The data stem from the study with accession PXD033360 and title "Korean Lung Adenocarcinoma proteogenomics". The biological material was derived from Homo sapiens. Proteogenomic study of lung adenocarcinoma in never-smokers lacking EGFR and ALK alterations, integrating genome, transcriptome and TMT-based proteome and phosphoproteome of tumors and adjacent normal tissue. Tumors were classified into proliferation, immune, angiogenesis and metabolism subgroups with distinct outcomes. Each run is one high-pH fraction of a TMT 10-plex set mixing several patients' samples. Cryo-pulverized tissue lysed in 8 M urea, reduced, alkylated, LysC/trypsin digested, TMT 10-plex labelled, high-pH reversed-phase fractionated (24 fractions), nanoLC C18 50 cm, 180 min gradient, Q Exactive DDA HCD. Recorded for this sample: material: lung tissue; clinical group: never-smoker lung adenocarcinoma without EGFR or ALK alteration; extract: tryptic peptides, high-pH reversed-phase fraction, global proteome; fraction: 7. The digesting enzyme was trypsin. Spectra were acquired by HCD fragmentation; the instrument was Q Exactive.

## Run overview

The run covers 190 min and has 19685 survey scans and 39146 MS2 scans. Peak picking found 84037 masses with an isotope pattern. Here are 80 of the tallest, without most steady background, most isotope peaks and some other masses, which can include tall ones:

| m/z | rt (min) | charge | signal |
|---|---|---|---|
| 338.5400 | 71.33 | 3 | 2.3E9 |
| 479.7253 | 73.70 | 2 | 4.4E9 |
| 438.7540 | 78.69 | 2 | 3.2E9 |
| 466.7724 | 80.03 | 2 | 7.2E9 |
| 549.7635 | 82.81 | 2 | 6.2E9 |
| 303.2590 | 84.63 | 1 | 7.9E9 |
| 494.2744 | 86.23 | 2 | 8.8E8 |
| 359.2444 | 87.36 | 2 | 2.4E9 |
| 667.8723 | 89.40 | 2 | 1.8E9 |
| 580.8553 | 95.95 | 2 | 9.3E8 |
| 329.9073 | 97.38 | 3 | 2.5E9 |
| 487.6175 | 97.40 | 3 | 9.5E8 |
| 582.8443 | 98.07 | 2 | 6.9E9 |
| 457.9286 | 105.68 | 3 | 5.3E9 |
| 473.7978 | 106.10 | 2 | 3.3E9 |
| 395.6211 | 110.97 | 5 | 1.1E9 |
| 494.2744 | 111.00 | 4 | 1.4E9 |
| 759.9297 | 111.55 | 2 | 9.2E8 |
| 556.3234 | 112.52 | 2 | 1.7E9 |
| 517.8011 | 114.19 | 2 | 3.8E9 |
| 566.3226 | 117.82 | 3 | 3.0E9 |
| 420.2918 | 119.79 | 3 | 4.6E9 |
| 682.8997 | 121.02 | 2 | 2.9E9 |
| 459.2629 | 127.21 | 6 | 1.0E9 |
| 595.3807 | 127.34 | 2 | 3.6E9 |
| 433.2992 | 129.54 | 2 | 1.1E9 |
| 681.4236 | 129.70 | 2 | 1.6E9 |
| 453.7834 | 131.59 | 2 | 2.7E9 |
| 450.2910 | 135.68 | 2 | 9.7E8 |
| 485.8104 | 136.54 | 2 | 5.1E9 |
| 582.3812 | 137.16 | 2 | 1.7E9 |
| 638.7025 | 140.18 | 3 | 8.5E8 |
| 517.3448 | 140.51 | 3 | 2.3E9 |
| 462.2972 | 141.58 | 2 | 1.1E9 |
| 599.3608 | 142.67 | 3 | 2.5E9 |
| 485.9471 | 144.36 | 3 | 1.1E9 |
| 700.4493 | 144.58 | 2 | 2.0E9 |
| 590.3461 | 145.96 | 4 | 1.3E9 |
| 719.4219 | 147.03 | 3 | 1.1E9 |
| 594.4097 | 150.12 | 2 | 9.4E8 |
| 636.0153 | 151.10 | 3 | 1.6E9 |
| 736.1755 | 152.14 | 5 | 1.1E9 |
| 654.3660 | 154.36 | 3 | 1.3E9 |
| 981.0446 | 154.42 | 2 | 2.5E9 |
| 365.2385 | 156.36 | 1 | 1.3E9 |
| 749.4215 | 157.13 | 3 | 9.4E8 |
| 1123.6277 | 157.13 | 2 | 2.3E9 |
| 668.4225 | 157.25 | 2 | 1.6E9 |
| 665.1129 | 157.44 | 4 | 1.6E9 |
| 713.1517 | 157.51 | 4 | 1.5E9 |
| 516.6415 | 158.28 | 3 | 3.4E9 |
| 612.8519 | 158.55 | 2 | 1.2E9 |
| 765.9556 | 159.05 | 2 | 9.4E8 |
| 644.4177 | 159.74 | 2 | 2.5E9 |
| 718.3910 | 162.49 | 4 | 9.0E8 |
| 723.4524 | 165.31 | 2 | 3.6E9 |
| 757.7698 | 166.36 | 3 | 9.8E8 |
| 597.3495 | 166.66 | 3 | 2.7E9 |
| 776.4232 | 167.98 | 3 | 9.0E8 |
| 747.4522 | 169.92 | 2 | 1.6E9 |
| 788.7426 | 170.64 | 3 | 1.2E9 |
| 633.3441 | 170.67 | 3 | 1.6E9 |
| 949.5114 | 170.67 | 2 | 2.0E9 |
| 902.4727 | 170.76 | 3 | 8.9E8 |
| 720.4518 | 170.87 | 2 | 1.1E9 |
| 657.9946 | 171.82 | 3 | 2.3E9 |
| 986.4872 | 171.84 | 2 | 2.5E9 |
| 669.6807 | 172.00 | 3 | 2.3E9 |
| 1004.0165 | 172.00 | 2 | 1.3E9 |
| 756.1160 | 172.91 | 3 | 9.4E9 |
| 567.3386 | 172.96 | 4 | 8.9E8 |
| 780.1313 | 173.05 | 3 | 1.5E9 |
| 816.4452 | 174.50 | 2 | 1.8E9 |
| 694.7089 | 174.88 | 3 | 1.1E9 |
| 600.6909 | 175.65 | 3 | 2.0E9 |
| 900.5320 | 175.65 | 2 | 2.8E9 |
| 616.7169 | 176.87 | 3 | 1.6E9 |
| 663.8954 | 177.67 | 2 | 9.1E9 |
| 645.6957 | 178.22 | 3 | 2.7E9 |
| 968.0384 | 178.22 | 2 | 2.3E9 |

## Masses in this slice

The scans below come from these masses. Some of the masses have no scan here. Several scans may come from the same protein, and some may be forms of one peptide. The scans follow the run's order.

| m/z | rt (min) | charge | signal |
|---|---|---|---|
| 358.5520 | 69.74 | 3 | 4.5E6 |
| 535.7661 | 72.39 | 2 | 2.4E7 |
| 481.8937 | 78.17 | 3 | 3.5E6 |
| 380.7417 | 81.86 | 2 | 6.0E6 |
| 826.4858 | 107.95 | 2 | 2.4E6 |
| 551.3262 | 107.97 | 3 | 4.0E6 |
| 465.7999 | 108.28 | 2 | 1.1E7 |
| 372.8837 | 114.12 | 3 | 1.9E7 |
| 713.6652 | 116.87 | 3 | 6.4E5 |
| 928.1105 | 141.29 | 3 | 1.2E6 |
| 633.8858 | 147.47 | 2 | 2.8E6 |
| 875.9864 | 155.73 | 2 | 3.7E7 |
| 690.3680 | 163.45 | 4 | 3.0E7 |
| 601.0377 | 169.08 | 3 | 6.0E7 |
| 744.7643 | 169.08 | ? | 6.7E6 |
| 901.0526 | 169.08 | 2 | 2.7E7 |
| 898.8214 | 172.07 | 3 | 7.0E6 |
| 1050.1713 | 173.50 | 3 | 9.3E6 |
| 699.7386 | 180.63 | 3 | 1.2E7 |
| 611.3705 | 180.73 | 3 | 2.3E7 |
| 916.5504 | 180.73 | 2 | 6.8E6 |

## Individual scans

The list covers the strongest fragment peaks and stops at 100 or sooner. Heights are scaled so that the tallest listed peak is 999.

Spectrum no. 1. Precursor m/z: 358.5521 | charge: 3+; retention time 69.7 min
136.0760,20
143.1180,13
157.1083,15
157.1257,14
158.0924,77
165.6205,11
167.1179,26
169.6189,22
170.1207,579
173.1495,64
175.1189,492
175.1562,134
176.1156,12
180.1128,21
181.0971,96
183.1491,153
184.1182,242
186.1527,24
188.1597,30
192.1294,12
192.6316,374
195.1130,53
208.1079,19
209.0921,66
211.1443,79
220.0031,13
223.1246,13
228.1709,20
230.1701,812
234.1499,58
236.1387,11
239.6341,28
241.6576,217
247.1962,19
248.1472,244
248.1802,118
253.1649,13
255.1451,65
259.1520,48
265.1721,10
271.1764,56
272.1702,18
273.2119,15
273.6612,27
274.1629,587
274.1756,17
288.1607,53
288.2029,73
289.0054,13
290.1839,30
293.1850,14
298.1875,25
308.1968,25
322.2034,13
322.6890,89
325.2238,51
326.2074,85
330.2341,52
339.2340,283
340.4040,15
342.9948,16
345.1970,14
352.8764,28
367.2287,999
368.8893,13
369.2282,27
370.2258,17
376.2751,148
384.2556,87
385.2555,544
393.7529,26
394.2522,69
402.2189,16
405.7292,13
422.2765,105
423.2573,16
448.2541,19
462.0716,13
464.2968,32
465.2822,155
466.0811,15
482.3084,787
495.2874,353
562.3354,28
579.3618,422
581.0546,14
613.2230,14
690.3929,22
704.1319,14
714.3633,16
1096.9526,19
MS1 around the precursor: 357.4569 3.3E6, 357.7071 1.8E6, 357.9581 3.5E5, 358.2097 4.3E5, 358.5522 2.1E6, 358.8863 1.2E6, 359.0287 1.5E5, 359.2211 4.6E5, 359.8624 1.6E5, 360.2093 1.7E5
Call: (tmt)-HQPPPIR - high, 99%
Fragment matches: 157.1083 (y1-H2O+); 158.0924 (y1-NH3+); 167.1179 (int PP-CO); 175.1189 (y1+); 183.1491 (int PI-CO); 184.1182 (b1++); 195.1130 (int PP); 211.1443 (int PI); 230.1701 (tag ion); 239.6341 (b2-NH3++); 241.6576 (y4++); 248.1472 (b2++); 271.1764 (y2-NH3+); 288.1607 (b3-NH3++); 288.2029 (y2+); 290.1839 (y5++); 308.1968 (int PPI); 339.2340 (a1+); 345.1970 (b4++); 352.8764 (parent-NH3+++); 367.2287 (b1+); 385.2555 (y3+); 464.2968 (y4-H2O+); 465.2822 (y4-NH3+); 482.3084 (y4+); 495.2874 (b2+); 562.3354 (y5-NH3+); 579.3618 (y5+); 690.3929 (y6-NH3+)

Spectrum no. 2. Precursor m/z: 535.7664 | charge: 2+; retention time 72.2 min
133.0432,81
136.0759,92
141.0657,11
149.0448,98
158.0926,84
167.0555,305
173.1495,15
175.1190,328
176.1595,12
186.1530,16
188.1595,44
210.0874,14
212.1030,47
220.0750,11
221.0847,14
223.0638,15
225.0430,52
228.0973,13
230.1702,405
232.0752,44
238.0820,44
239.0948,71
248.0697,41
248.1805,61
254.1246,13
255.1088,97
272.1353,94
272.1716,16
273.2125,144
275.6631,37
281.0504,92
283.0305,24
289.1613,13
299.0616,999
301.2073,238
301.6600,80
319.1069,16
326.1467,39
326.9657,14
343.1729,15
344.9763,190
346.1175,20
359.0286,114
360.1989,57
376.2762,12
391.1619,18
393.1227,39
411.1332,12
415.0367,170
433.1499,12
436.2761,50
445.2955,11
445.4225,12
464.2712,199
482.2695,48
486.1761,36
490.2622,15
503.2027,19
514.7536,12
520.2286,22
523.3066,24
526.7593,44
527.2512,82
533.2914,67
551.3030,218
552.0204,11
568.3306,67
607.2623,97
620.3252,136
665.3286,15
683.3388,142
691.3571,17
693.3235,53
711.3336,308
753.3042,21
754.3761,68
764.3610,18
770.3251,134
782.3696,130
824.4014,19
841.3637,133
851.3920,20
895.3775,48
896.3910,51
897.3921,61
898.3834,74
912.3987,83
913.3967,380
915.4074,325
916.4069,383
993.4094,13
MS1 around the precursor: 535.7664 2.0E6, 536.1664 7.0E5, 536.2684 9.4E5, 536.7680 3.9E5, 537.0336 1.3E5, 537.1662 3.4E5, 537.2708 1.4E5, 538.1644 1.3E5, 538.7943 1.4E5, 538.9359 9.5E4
Call: (tmt)-AYSC(cam)ANR - high, 99%
Fragment matches: 133.0432 (imm. C(cam)); 136.0759 (imm. Y); 158.0926 (y1-NH3+); 175.1190 (y1+); 230.1702 (tag ion); 272.1353 (y2-NH3+); 273.2125 (a1+); 289.1613 (y2+); 301.2073 (b1+); 319.1069 (int SC(cam)A); 343.1729 (y3-NH3+); 346.1175 (int C(cam)AN); 360.1989 (y3+); 393.1227 (int YSC(cam)-H2O); 411.1332 (int YSC(cam)); 433.1499 (int SC(cam)AN); 436.2761 (a2+); 464.2712 (b2+); 503.2027 (y4-NH3+); 520.2286 (y4+); 523.3066 (a3+); 526.7593 (parent-H2O++); 527.2512 (parent-NH3++); 533.2914 (b3-H2O+); 551.3030 (b3+); 607.2623 (y5+); 683.3388 (a4+); 693.3235 (b4-H2O+); 711.3336 (b4+); 753.3042 (y6-NH3+); 754.3761 (a5+); 764.3610 (b5-H2O+); 770.3251 (y6+); 782.3696 (b5+)

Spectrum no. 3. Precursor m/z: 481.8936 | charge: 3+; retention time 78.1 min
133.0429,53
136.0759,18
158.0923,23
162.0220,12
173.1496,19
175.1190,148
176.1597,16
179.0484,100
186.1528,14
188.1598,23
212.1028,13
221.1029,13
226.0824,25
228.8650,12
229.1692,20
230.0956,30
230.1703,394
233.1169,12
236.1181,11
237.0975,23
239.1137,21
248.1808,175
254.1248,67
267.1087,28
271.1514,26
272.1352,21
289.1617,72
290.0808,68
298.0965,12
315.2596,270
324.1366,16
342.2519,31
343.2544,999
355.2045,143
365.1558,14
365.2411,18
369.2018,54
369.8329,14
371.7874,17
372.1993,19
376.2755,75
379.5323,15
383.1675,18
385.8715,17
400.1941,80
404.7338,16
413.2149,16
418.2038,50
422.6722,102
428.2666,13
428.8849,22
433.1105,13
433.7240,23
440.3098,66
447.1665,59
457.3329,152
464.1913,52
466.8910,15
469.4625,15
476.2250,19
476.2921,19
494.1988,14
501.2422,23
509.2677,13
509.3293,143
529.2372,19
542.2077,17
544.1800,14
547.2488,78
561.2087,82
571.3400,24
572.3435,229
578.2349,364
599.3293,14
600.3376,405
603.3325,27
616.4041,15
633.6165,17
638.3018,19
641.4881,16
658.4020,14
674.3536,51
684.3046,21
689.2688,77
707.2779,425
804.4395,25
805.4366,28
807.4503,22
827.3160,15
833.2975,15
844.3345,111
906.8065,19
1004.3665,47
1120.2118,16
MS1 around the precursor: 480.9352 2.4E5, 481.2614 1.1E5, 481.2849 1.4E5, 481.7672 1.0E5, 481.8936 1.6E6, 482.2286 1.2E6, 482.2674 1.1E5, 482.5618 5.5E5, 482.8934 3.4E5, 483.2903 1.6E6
Call: (tmt)-LPC(cam)HENREC(cam) - high, 99%
Fragment matches: 133.0429 (imm. C(cam)); 179.0484 (y1+); 230.1703 (tag ion); 239.1137 (int HE-CO); 267.1087 (int HE); 271.1514 (int NR); 290.0808 (y2-H2O+); 298.0965 (int C(cam)H); 315.2596 (a1+); 343.2544 (b1+); 369.2018 (b4++); 400.1941 (int ENR); 422.6722 (y6++); 433.7240 (b5++); 440.3098 (b2+); 447.1665 (y3-NH3+); 464.1913 (y3+); 529.2372 (int ENRE); 542.2077 (y8-H2O++); 561.2087 (y4-NH3+); 572.3435 (a3+); 578.2349 (y4+); 600.3376 (b3+); 689.2688 (y5-H2O+); 707.2779 (y5+); 827.3160 (y6-NH3+); 844.3345 (y6+); 1004.3665 (y7+)

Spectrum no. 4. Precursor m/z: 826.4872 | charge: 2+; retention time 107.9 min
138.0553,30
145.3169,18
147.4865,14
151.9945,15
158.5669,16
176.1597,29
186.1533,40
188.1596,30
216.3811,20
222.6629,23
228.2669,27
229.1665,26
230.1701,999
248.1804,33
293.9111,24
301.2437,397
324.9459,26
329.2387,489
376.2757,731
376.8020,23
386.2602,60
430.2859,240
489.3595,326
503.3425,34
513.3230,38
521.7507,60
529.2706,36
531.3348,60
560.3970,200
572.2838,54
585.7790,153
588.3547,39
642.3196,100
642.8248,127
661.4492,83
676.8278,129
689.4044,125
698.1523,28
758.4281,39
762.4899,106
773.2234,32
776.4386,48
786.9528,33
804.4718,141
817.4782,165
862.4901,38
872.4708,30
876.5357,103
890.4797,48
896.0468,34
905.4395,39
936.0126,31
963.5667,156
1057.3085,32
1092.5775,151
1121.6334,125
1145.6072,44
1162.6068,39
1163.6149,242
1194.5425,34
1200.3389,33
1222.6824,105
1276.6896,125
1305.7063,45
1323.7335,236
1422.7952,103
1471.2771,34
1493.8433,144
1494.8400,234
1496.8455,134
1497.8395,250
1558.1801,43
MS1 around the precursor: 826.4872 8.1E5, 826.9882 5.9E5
Call: (tmt)-VTTGTSNTTAIK(tmt) - high, 99%
Fragment matches: 230.1701 (tag ion); 301.2437 (a1+); 329.2387 (b1+); 376.2757 (y1+); 430.2859 (b2+); 489.3595 (y2+); 503.3425 (a3+); 513.3230 (b3-H2O+); 531.3348 (b3+); 560.3970 (y3+); 588.3547 (b4+); 661.4492 (y4+); 689.4044 (b5+); 758.4281 (b6-H2O+); 762.4899 (y5+); 776.4386 (b6+); 817.4782 (parent-H2O++); 872.4708 (b7-H2O+); 876.5357 (y6+); 890.4797 (b7+); 963.5667 (y7+); 1092.5775 (b9+); 1121.6334 (y9+); 1145.6072 (b10-H2O+); 1163.6149 (b10+); 1222.6824 (y10+); 1276.6896 (b11+); 1323.7335 (y11+)

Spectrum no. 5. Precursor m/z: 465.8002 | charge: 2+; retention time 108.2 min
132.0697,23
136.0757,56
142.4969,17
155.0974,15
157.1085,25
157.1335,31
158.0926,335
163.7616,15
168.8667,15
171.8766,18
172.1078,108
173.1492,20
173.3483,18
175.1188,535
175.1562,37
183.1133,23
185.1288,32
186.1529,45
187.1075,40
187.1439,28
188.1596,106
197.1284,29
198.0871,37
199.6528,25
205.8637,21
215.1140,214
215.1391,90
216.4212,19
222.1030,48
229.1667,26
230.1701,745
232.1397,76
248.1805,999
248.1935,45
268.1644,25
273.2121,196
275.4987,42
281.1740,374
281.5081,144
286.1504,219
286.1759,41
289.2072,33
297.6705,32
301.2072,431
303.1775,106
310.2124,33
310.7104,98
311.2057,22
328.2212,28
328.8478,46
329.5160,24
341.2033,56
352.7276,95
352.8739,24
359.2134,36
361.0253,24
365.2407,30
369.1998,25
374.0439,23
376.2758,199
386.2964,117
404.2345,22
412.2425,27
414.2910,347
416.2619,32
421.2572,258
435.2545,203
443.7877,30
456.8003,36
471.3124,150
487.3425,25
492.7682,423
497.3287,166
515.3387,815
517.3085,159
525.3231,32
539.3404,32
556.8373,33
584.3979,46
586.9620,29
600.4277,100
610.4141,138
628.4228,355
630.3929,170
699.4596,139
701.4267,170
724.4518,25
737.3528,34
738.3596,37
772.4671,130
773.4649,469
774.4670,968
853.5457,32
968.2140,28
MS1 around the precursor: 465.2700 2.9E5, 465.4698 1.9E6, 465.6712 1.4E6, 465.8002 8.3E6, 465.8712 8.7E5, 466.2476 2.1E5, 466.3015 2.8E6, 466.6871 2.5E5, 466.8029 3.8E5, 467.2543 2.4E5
Call: (tmt)-AITIAGR - high, 99%
Fragment matches: 157.1085 (y1-H2O+); 158.0926 (y1-NH3+); 175.1188 (y1+); 215.1140 (y2-NH3+); 230.1701 (tag ion); 232.1397 (y2+); 268.1644 (int TIA-H2O); 273.2121 (a1+); 286.1504 (y3-NH3+); 286.1759 (int TIA); 301.2072 (b1+); 303.1775 (y3+); 310.2124 (int ITI-H2O); 328.2212 (int ITI); 386.2964 (a2+); 414.2910 (b2+); 416.2619 (y4+); 487.3425 (a3+); 497.3287 (b3-H2O+); 515.3387 (b3+); 517.3085 (y5+); 600.4277 (a4+); 610.4141 (b4-H2O+); 628.4228 (b4+); 630.3929 (y6+); 699.4596 (b5+)

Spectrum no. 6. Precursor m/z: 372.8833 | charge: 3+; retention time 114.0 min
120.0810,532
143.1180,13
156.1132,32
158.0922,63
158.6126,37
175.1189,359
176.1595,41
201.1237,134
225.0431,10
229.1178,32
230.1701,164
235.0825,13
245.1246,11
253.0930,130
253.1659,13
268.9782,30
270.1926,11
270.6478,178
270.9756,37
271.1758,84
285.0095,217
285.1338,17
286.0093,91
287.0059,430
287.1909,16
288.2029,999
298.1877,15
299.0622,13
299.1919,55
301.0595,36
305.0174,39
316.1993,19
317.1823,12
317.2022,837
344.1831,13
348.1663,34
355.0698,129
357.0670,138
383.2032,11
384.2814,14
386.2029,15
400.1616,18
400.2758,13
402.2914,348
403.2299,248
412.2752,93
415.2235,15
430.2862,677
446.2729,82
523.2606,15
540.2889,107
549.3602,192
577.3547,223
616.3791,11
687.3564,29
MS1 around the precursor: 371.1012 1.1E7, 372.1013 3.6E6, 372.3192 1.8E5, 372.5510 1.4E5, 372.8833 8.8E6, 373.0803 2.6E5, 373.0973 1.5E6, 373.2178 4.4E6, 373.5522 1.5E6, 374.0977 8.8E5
Call: (tmt)-SLFHDIR - high, 99%
Fragment matches: 120.0810 (imm. F); 158.0922 (y1-NH3+); 175.1189 (y1+); 201.1237 (int DI-CO); 229.1178 (int DI); 230.1701 (tag ion); 253.0930 (int HD); 270.1926 (y2-H2O+); 270.6478 (y4++); 271.1758 (y2-NH3+); 285.1338 (int FH); 288.2029 (y2+); 317.2022 (b1+); 344.1831 (y5++); 386.2029 (y3-NH3+); 400.1616 (int FHD); 402.2914 (a2+); 403.2299 (y3+); 412.2752 (b2-H2O+); 415.2235 (b5++); 430.2862 (b2+); 523.2606 (y4-NH3+); 540.2889 (y4+); 549.3602 (a3+); 577.3547 (b3+); 687.3564 (y5+)

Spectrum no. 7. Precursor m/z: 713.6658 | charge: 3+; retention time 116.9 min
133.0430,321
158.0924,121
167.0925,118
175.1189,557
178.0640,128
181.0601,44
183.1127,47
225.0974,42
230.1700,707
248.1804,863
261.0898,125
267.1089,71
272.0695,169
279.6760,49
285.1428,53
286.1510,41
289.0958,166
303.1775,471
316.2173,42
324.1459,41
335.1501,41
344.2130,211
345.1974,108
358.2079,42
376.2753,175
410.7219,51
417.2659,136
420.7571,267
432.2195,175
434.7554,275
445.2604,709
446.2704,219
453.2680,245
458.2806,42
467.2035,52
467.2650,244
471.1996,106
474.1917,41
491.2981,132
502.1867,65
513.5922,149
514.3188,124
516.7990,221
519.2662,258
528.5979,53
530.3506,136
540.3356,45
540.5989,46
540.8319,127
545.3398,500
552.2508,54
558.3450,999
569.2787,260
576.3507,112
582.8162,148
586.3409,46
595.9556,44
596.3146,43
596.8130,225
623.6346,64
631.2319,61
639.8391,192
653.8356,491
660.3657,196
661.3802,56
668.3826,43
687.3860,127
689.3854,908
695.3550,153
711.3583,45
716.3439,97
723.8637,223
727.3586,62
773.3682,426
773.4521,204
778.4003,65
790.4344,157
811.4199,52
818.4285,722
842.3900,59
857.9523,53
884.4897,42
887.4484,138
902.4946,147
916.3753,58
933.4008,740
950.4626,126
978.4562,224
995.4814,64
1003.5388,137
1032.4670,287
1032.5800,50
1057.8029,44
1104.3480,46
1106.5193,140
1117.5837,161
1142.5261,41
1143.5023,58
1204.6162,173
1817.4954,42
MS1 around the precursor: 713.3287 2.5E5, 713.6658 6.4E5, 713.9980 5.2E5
Call: (tmt)-NTIMEC(cam)QVC(cam)GFHEQR isolated at M+1 - high, 99%
Fragment matches: 133.0430 (imm. C(cam)); 158.0924 (y1-NH3+); 175.1189 (y1+); 230.1700 (tag ion); 261.0898 (int ME); 267.1089 (int HE); 285.1428 (y4++); 286.1510 (y2-NH3+); 289.0958 (int C(cam)Q); 303.1775 (y2+); 316.2173 (a1+); 344.2130 (b1+); 417.2659 (a2+); 432.2195 (y3+); 445.2604 (b2+); 467.2035 (y7++); 471.1996 (int GFHE); 502.1867 (int C(cam)GFH); 530.3506 (a3+); 540.3356 (b3-H2O+); 552.2508 (y4-NH3+); 558.3450 (b3+); 569.2787 (y4+); 689.3854 (b4+); 716.3439 (y5+); 773.3682 (y6+); 790.4344 (a5+); 818.4285 (b5+); 916.3753 (y7-NH3+); 933.4008 (y7+); 950.4626 (a6+); 978.4562 (b6+); 1032.4670 (y8+); 1106.5193 (b7+); 1143.5023 (y9-NH3+)

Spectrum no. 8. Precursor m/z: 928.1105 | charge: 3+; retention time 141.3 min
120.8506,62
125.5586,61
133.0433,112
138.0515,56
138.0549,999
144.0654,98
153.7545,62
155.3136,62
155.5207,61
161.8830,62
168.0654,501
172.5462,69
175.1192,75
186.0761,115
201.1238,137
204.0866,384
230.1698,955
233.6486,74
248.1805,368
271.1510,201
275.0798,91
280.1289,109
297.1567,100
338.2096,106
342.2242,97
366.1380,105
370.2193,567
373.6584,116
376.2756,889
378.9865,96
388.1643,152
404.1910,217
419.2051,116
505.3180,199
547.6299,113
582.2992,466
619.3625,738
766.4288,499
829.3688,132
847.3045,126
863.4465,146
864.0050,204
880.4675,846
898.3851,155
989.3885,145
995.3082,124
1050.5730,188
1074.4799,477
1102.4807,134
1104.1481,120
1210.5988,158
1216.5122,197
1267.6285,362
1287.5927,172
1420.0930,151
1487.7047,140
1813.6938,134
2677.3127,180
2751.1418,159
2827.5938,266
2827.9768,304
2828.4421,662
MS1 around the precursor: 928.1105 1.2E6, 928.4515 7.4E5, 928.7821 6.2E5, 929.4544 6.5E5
Call: NRVPDSC(cam)C(cam)INVTVGC(cam)GINFNEK(tmt) - high, 99%
Fragment matches: 133.0433 (imm. C(cam)); 230.1698 (tag ion); 271.1510 (b2+); 275.0798 (int GC(cam)G); 342.2242 (a3+); 370.2193 (b3+); 376.2756 (y1+); 388.1643 (int C(cam)IN); 505.3180 (y2+); 582.2992 (b5+); 619.3625 (y3+); 766.4288 (y4+); 829.3688 (b7+); 863.4465 (y5-NH3+); 880.4675 (y5+); 989.3885 (b8+); 1050.5730 (y7+); 1074.4799 (a9+); 1102.4807 (b9+); 1210.5988 (y8+); 1216.5122 (b10+); 1267.6285 (y9+)

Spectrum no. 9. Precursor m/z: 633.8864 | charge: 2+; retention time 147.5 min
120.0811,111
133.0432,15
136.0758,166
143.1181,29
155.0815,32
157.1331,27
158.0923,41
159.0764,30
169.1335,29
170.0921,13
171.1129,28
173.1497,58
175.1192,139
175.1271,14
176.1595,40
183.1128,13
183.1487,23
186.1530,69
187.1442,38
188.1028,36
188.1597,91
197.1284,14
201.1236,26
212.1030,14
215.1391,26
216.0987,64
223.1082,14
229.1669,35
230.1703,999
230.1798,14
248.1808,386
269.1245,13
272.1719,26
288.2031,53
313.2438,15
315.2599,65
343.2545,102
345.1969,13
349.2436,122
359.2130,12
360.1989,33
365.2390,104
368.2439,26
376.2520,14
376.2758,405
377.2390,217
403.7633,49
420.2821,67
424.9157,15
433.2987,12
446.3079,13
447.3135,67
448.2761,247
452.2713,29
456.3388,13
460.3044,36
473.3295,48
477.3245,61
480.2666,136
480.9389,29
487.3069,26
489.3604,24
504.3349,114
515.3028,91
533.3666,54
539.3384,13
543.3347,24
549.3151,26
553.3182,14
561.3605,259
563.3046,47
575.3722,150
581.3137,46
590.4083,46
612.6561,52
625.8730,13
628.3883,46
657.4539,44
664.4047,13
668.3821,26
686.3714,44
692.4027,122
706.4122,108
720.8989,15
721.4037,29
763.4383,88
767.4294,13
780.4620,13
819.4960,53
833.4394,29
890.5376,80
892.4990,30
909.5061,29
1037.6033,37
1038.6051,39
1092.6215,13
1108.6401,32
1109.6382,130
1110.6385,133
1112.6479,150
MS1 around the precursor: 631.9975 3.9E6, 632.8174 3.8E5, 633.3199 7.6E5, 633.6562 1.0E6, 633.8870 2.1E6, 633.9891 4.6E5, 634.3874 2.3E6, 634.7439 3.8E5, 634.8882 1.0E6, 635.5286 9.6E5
Call: (tmt)-FALMAQK(tmt) - high, 99%
Fragment matches: 120.0811 (imm. F); 230.1703 (tag ion); 345.1969 (y4-NH3++); 349.2436 (a1+); 376.2758 (y1+); 377.2390 (b1+); 420.2821 (a2+); 448.2761 (b2+); 487.3069 (y2-NH3+); 504.3349 (y2+); 533.3666 (a3+); 561.3605 (b3+); 575.3722 (y3+); 664.4047 (a4+); 692.4027 (b4+); 706.4122 (y4+); 763.4383 (b5+); 819.4960 (y5+); 890.5376 (y6+)

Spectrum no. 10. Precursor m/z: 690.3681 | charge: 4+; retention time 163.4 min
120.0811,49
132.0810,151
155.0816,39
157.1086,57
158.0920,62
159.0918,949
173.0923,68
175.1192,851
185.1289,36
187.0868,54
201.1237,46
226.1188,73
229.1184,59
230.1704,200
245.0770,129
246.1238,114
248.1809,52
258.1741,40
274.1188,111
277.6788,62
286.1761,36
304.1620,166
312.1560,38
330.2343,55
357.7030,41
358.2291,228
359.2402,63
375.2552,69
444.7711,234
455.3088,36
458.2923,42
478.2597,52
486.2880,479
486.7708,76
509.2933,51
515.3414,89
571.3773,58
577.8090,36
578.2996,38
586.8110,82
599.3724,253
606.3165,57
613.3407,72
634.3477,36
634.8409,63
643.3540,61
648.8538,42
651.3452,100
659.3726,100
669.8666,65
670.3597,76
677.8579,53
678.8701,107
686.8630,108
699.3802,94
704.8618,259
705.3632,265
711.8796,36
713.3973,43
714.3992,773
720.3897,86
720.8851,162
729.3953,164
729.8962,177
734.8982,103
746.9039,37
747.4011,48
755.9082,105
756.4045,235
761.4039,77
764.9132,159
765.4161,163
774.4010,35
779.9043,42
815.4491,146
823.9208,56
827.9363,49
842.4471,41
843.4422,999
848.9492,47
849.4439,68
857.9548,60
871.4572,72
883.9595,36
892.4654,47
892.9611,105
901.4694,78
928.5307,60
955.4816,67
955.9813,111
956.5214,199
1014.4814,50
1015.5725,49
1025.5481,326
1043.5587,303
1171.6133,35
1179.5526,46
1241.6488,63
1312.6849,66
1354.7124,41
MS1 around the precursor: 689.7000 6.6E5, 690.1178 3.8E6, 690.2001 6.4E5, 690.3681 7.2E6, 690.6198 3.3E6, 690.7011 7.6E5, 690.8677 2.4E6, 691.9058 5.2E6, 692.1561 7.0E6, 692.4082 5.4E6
Call: (tmt)-QQLDELSWATALAEGERDALRR isolated at M+1 - high, 99%
Fragment matches: 155.0816 (int AT-H2O); 157.1086 (y1-H2O+); 158.0920 (y1-NH3+); 159.0918 (imm. W); 173.0923 (int AT); 175.1192 (y1+); 185.1289 (int AL); 201.1237 (int LS); 229.1184 (int LD); 230.1704 (tag ion); 245.0770 (int DE); 246.1238 (int SW-CO); 258.1741 (y4++); 274.1188 (int SW); 286.1761 (int TAL); 330.2343 (a1+); 358.2291 (b1+); 458.2923 (a2+); 478.2597 (y8-NH3++); 486.2880 (b2+); 486.7708 (y8++); 515.3414 (y4+); 571.3773 (a3+); 577.8090 (y10-H2O++); 578.2996 (y10-NH3++); 586.8110 (y10++); 599.3724 (b3+); 613.3407 (y5-NH3+); 634.3477 (y11-H2O++); 634.8409 (y11-NH3++); 643.3540 (y11++); 669.8666 (y12-H2O++); 670.3597 (y12-NH3++); 678.8701 (y12++); 714.3992 (b4+); 720.3897 (y13-H2O++); 720.8851 (y13-NH3++); 729.3953 (y13++); 729.8962 (y13++ isotope); 755.9082 (y14-H2O++); 756.4045 (y14-NH3++); 764.9132 (y14++); 765.4161 (y14++ isotope); 815.4491 (a5+); 843.4422 (b5+); 848.9492 (y15-H2O++); 849.4439 (y15-NH3++); 857.9548 (y15++); 892.4654 (y16-H2O++); 892.9611 (y16-NH3++); 901.4694 (y16++); 928.5307 (a6+); 956.5214 (b6+); 1025.5481 (b7-H2O+); 1043.5587 (b7+)

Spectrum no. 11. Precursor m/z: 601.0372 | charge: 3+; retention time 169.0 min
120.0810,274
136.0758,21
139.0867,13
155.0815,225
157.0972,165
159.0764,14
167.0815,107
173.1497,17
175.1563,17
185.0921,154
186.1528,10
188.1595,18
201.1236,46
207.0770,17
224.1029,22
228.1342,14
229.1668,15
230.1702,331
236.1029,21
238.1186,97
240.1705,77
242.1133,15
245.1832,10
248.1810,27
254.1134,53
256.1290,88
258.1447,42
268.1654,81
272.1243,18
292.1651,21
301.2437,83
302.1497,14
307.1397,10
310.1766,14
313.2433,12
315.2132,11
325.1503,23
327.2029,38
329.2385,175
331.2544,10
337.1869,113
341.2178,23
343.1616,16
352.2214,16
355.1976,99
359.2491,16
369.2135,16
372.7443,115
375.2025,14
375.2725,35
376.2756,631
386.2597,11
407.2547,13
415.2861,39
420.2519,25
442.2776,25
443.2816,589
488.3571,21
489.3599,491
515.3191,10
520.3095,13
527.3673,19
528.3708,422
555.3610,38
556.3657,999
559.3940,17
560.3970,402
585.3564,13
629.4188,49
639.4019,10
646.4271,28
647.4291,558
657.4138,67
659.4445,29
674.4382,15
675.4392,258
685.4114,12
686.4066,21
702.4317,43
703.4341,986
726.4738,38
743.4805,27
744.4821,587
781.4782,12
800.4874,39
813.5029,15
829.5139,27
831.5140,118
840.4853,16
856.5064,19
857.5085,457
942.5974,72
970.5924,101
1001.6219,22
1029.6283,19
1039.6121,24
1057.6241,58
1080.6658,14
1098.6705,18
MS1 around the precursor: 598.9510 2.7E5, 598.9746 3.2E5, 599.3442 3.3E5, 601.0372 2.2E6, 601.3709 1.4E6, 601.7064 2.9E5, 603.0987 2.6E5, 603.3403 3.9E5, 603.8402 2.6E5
Call: (tmt)-VNLFPGLSPSALK(tmt) - high, 99%
Fragment matches: 120.0810 (imm. F); 155.0815 (int PG); 157.0972 (int SP-CO); 159.0764 (int SA); 167.0815 (int SP-H2O); 185.0921 (int SP); 201.1236 (int LS); 228.1342 (int NL); 230.1702 (tag ion); 238.1186 (int PSA-H2O); 245.1832 (y2++); 254.1134 (int SPS-H2O); 256.1290 (int PSA); 258.1447 (int GLS); 268.1654 (int PGL); 272.1243 (int SPS); 301.2437 (a1+); 302.1497 (int FPG); 315.2132 (y4-H2O++); 329.2385 (b1+); 343.1616 (int SPSA); 355.1976 (int PGLS); 359.2491 (y1-NH3+); 369.2135 (int PSAL); 372.7443 (y5++); 375.2025 (int NLF); 376.2756 (y1+); 407.2547 (y6-H2O++); 415.2861 (a2+); 443.2816 (b2+); 489.3599 (y2+); 528.3708 (a3+); 556.3657 (b3+); 560.3970 (y3+); 629.4188 (y4-H2O+); 647.4291 (y4+); 675.4392 (a4+); 686.4066 (b4-NH3+); 703.4341 (b4+); 726.4738 (y5-H2O+); 744.4821 (y5+); 800.4874 (b5+); 813.5029 (y6-H2O+); 829.5139 (a6+); 831.5140 (y6+); 840.4853 (b6-NH3+); 857.5085 (b6+); 942.5974 (a7+); 970.5924 (b7+); 1001.6219 (y8+); 1029.6283 (a8+); 1039.6121 (b8-H2O+); 1057.6241 (b8+); 1080.6658 (y9-H2O+); 1098.6705 (y9+)

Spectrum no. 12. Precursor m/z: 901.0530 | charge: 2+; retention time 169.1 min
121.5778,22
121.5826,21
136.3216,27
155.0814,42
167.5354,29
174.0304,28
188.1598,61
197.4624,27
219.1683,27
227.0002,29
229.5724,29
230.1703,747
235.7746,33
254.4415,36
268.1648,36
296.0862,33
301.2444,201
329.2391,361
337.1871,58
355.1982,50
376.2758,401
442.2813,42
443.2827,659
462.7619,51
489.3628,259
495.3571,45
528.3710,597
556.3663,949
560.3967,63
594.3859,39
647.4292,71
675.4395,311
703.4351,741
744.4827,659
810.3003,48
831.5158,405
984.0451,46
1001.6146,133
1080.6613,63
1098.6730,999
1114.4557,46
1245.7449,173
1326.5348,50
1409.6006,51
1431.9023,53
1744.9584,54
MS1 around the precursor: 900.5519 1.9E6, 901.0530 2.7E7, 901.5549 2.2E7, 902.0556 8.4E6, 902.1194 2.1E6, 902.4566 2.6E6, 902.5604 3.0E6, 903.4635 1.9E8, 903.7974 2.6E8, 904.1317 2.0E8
The same neutral mass as scan 11, at another charge and at about the same time. Recurring here: scan 11's y1+, y2+, y3+, y4+, y5+, y6+, y8+ and y9+.
Call: (tmt)-VNLFPGLSPSALK(tmt) - high, 99%
Fragment matches: 155.0814 (int PG); 230.1703 (tag ion); 268.1648 (int PGL); 301.2444 (a1+); 329.2391 (b1+); 355.1982 (int PGLS); 376.2758 (y1+); 443.2827 (b2+); 489.3628 (y2+); 528.3710 (a3+); 556.3663 (b3+); 560.3967 (y3+); 647.4292 (y4+); 675.4395 (a4+); 703.4351 (b4+); 744.4827 (y5+); 831.5158 (y6+); 1001.6146 (y8+); 1080.6613 (y9-H2O+); 1098.6730 (y9+); 1245.7449 (y10+)

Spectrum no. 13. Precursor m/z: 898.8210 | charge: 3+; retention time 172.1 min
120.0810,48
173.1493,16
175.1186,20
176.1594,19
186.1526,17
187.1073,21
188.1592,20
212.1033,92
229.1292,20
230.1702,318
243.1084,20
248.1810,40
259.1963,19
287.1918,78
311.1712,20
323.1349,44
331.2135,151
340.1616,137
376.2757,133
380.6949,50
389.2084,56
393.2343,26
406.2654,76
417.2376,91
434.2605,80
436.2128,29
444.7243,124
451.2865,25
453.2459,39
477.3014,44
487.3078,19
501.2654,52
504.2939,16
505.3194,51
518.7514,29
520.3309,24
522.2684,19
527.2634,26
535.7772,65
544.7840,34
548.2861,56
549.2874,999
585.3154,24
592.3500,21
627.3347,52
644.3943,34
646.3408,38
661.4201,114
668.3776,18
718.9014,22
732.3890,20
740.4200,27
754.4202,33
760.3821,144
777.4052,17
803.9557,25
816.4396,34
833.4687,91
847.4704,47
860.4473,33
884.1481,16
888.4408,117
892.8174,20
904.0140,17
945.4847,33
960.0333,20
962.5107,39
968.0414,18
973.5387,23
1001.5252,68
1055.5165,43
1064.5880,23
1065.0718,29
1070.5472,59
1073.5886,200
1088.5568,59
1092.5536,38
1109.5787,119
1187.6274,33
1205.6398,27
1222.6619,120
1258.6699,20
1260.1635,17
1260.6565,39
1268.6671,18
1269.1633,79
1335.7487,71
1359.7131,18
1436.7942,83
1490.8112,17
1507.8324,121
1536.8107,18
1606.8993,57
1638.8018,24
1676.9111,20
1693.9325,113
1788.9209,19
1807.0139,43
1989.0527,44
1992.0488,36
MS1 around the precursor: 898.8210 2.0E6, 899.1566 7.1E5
Call: (tmt)-GFDPNQLSVATLLFEGDREK(tmt) - high, 99%
Fragment matches: 120.0810 (imm. F); 187.1073 (int SV); 212.1033 (int PN); 230.1702 (tag ion); 243.1084 (int NQ); 259.1963 (a1+); 287.1918 (b1+); 331.2135 (y3++); 340.1616 (int PNQ); 376.2757 (y1+); 406.2654 (a2+); 417.2376 (y5++); 434.2605 (b2+); 453.2459 (int PNQL); 487.3078 (y2-H2O+); 505.3194 (y2+); 549.2874 (b3+); 644.3943 (y3-NH3+); 646.3408 (b4+); 661.4201 (y3+); 668.3776 (y9++); 718.9014 (y10++); 732.3890 (a5+); 754.4202 (y11++); 760.3821 (b5+); 803.9557 (y12++); 816.4396 (y5-NH3+); 833.4687 (y5+); 847.4704 (y13++); 860.4473 (a6+); 888.4408 (b6+); 892.8174 (parent-H2O+++); 904.0140 (y14++); 945.4847 (y6-NH3+); 962.5107 (y6+); 968.0414 (y15++); 1001.5252 (b7+); 1064.5880 (y17-H2O++); 1065.0718 (y17-NH3++); 1070.5472 (b8-H2O+); 1073.5886 (y17++); 1088.5568 (b8+); 1092.5536 (y7-NH3+); 1109.5787 (y7+); 1187.6274 (b9+); 1205.6398 (y8-NH3+); 1222.6619 (y8+); 1258.6699 (b10+); 1335.7487 (y9+); 1359.7131 (b11+); 1436.7942 (y10+); 1490.8112 (y11-NH3+); 1507.8324 (y11+); 1606.8993 (y12+); 1676.9111 (y13-NH3+); 1693.9325 (y13+); 1807.0139 (y14+)

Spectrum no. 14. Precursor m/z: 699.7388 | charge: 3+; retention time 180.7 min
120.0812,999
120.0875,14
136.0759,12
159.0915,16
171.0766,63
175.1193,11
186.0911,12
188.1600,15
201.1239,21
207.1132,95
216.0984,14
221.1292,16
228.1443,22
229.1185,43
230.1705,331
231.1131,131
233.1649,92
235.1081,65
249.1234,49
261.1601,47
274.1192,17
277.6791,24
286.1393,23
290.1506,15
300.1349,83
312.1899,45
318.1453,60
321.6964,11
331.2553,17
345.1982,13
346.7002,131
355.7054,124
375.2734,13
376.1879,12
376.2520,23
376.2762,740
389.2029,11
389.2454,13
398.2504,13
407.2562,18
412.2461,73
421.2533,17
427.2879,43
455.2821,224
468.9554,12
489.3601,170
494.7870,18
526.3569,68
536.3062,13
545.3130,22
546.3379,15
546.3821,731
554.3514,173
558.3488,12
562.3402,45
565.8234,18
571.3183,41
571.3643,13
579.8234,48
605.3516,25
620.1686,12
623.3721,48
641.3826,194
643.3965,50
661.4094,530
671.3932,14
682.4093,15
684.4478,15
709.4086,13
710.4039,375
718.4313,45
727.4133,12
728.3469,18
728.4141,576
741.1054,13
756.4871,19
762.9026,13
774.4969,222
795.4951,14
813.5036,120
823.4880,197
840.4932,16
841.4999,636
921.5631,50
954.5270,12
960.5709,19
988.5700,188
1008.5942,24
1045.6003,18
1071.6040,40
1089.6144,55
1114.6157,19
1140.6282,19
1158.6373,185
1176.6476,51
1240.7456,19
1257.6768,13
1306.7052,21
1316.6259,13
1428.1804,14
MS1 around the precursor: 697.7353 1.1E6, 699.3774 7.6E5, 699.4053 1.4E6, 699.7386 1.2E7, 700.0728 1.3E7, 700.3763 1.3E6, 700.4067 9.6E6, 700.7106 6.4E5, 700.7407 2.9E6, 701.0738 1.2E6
Call: (tmt)-PQVSSIFTSFLDGLK(tmt) - high, 99%
Fragment matches: 120.0812 (imm. F); 201.1239 (int SI); 207.1132 (int SF-CO); 221.1292 (int FT-CO); 229.1185 (int LD); 230.1705 (tag ion); 231.1131 (int FT-H2O); 233.1649 (int IF-CO); 235.1081 (int SF); 249.1234 (int FT); 261.1601 (int IF); 286.1393 (int LDG); 376.1879 (int FLD); 376.2762 (y1+); 427.2879 (a2+); 455.2821 (b2+); 489.3601 (y2+); 526.3569 (a3+); 546.3821 (y3+); 554.3514 (b3+); 623.3721 (b4-H2O+); 641.3826 (b4+); 643.3965 (y4-H2O+); 661.4094 (y4+); 710.4039 (b5-H2O+); 728.4141 (b5+); 756.4871 (y5-H2O+); 774.4969 (y5+); 813.5036 (a6+); 823.4880 (b6-H2O+); 841.4999 (b6+); 921.5631 (y6+); 960.5709 (a7+); 988.5700 (b7+); 1008.5942 (y7+); 1071.6040 (b8-H2O+); 1089.6144 (b8+); 1158.6373 (b9-H2O+); 1176.6476 (b9+)

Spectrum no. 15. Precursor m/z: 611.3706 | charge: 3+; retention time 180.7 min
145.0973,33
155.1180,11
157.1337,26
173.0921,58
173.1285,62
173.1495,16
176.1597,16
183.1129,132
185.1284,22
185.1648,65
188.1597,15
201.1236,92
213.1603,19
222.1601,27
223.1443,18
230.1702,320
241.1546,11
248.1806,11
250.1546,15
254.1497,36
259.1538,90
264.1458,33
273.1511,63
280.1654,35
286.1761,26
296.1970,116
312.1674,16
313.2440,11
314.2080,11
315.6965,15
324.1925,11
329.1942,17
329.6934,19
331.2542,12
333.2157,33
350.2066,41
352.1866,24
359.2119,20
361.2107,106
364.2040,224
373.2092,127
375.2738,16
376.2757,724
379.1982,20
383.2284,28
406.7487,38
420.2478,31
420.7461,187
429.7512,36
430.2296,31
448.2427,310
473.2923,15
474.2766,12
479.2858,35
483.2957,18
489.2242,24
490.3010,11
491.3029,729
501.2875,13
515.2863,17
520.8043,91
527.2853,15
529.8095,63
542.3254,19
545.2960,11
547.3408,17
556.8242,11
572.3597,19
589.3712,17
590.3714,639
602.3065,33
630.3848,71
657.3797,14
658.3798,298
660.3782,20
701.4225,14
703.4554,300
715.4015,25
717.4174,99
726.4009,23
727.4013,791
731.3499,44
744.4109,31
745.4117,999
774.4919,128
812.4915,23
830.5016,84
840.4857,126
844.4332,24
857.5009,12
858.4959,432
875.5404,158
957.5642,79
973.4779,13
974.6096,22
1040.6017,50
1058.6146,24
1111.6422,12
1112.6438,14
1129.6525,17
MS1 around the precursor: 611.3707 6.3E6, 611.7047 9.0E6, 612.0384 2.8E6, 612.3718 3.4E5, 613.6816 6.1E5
Call: (tmt)-MSPLSIVTALVDK(tmt) - high, 99%
Fragment matches: 145.0973 (int TA-CO); 157.1337 (int AL-CO); 173.0921 (int TA); 173.1285 (int LS-CO); 183.1129 (int LS-H2O); 185.1284 (int AL); 185.1648 (int IV-CO); 201.1236 (int LS); 213.1603 (int IV); 230.1702 (tag ion); 286.1761 (int TAL); 296.1970 (int LSI-H2O); 314.2080 (int LSI); 333.2157 (a1+); 361.2107 (b1+); 376.2757 (y1+); 420.2478 (a2+); 430.2296 (b2-H2O+); 448.2427 (b2+); 473.2923 (y2-H2O+); 474.2766 (y2-NH3+); 491.3029 (y2+); 527.2853 (b3-H2O+); 545.2960 (b3+); 572.3597 (y3-H2O+); 590.3714 (y3+); 630.3848 (a4+); 658.3798 (b4+); 703.4554 (y4+); 717.4174 (a5+); 727.4013 (b5-H2O+); 745.4117 (b5+); 774.4919 (y5+); 830.5016 (a6+); 840.4857 (b6-H2O+); 858.4959 (b6+); 875.5404 (y6+); 957.5642 (b7+); 974.6096 (y7+); 1040.6017 (b8-H2O+); 1058.6146 (b8+); 1111.6422 (b9-H2O+); 1112.6438 (b9-H2O+ isotope); 1129.6525 (b9+)

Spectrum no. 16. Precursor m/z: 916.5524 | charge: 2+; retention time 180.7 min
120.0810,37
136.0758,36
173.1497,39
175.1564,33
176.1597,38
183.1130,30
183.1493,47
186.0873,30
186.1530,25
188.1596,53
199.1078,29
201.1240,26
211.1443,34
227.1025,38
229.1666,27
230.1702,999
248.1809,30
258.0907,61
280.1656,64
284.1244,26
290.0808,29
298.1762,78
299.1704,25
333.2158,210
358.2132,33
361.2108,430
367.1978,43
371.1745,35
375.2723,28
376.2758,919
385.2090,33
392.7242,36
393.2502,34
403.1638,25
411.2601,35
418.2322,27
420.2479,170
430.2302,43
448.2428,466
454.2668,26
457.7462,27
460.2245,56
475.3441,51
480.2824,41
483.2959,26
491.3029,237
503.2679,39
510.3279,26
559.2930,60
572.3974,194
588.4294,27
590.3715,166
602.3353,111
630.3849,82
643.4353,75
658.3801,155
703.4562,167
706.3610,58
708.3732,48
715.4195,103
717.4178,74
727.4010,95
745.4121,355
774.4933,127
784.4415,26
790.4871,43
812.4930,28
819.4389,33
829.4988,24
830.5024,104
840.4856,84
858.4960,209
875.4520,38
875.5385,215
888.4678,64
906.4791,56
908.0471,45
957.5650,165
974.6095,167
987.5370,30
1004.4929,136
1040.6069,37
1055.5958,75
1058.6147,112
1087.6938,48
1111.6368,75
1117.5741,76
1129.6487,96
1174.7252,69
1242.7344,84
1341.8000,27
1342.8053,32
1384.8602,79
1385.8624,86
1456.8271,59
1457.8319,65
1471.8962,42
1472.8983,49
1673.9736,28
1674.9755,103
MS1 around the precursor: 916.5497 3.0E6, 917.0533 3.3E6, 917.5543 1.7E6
The same neutral mass as scan 15, in a different charge state and at about the same time. Recurring here: scan 15's b9+, y1+, y2+, y3+, y4+, y5+, y6+ and y7+.
Call: (tmt)-MSPLSIVTALVDK(tmt) - high, 99%
Fragment matches: 183.1130 (int LS-H2O); 183.1493 (int PL-CO); 201.1240 (int LS); 211.1443 (int PL); 230.1702 (tag ion); 280.1656 (int SPL-H2O); 298.1762 (int SPL); 333.2158 (a1+); 361.2108 (b1+); 376.2758 (y1+); 385.2090 (int SPLS); 411.2601 (int PLSI); 420.2479 (a2+); 430.2302 (b2-H2O+); 448.2428 (b2+); 491.3029 (y2+); 510.3279 (int PLSIV); 590.3715 (y3+); 630.3849 (a4+); 658.3801 (b4+); 703.4562 (y4+); 717.4178 (a5+); 727.4010 (b5-H2O+); 745.4121 (b5+); 774.4933 (y5+); 830.5024 (a6+); 840.4856 (b6-H2O+); 858.4960 (b6+); 875.5385 (y6+); 908.0471 (parent-NH3++); 957.5650 (b7+); 974.6095 (y7+); 1040.6069 (b8-H2O+); 1058.6147 (b8+); 1087.6938 (y8+); 1111.6368 (b9-H2O+); 1129.6487 (b9+); 1174.7252 (y9+); 1242.7344 (b10+); 1341.8000 (b11+); 1342.8053 (b11+ isotope); 1384.8602 (y11+); 1385.8624 (y11+ isotope); 1456.8271 (b12+); 1457.8319 (b12+ isotope); 1471.8962 (y12+); 1472.8983 (y12+ isotope)

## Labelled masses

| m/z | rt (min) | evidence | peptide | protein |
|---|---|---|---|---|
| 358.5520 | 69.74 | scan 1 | (tmt)-HQPPPIR | CRMP1 |
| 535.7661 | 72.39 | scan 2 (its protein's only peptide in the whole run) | (tmt)-AYSC(cam)ANR | COL15A1 (rests on one peptide) |
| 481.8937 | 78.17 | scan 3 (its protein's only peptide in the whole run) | (tmt)-LPC(cam)HENREC(cam) | FBLN1 (rests on one peptide) |
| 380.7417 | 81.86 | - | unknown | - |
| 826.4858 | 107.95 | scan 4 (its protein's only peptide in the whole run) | (tmt)-VTTGTSNTTAIK(tmt) | RBBP5 (rests on one peptide) |
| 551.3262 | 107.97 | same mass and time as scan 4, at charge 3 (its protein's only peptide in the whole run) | (tmt)-VTTGTSNTTAIK(tmt) | RBBP5 (rests on one peptide) |
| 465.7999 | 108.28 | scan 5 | (tmt)-AITIAGR | CRMP1 |
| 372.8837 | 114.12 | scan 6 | (tmt)-SLFHDIR | ANXA10 |
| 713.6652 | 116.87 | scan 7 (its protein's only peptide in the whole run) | (tmt)-NTIMEC(cam)QVC(cam)GFHEQR isolated at M+1 | THBS3 (rests on one peptide) |
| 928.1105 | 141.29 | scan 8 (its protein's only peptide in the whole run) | NRVPDSC(cam)C(cam)INVTVGC(cam)GINFNEK(tmt) | CD63 (rests on one peptide) |
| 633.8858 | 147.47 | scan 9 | (tmt)-FALMAQK(tmt) | ACAD9 |
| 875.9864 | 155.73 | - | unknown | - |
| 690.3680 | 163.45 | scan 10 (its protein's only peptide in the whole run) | (tmt)-QQLDELSWATALAEGERDALRR isolated at M+1 | SYNM (rests on one peptide) |
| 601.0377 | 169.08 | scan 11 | (tmt)-VNLFPGLSPSALK(tmt) | TNKS1BP1 |
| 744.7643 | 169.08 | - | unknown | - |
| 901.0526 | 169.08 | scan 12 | (tmt)-VNLFPGLSPSALK(tmt) | TNKS1BP1 |
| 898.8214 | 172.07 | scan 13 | (tmt)-GFDPNQLSVATLLFEGDREK(tmt) | AGPS |
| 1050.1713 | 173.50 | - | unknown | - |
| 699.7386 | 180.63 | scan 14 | (tmt)-PQVSSIFTSFLDGLK(tmt) | AGPS |
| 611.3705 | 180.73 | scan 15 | (tmt)-MSPLSIVTALVDK(tmt) | ACOT9 |
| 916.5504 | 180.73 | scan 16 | (tmt)-MSPLSIVTALVDK(tmt) | ACOT9 |

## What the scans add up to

- Scans 1 and 5: 2 peptides of Dihydropyrimidinase-related protein 1 (CRMP1, Q14194). These scans cover residues 239-245 and 526-532 of its 572 residues.
- Scans 13 and 14: 2 peptides of Alkyldihydroxyacetonephosphate synthase, peroxisomal (AGPS, O00116). These scans cover residues 434-448 and 457-476 of its 658 residues.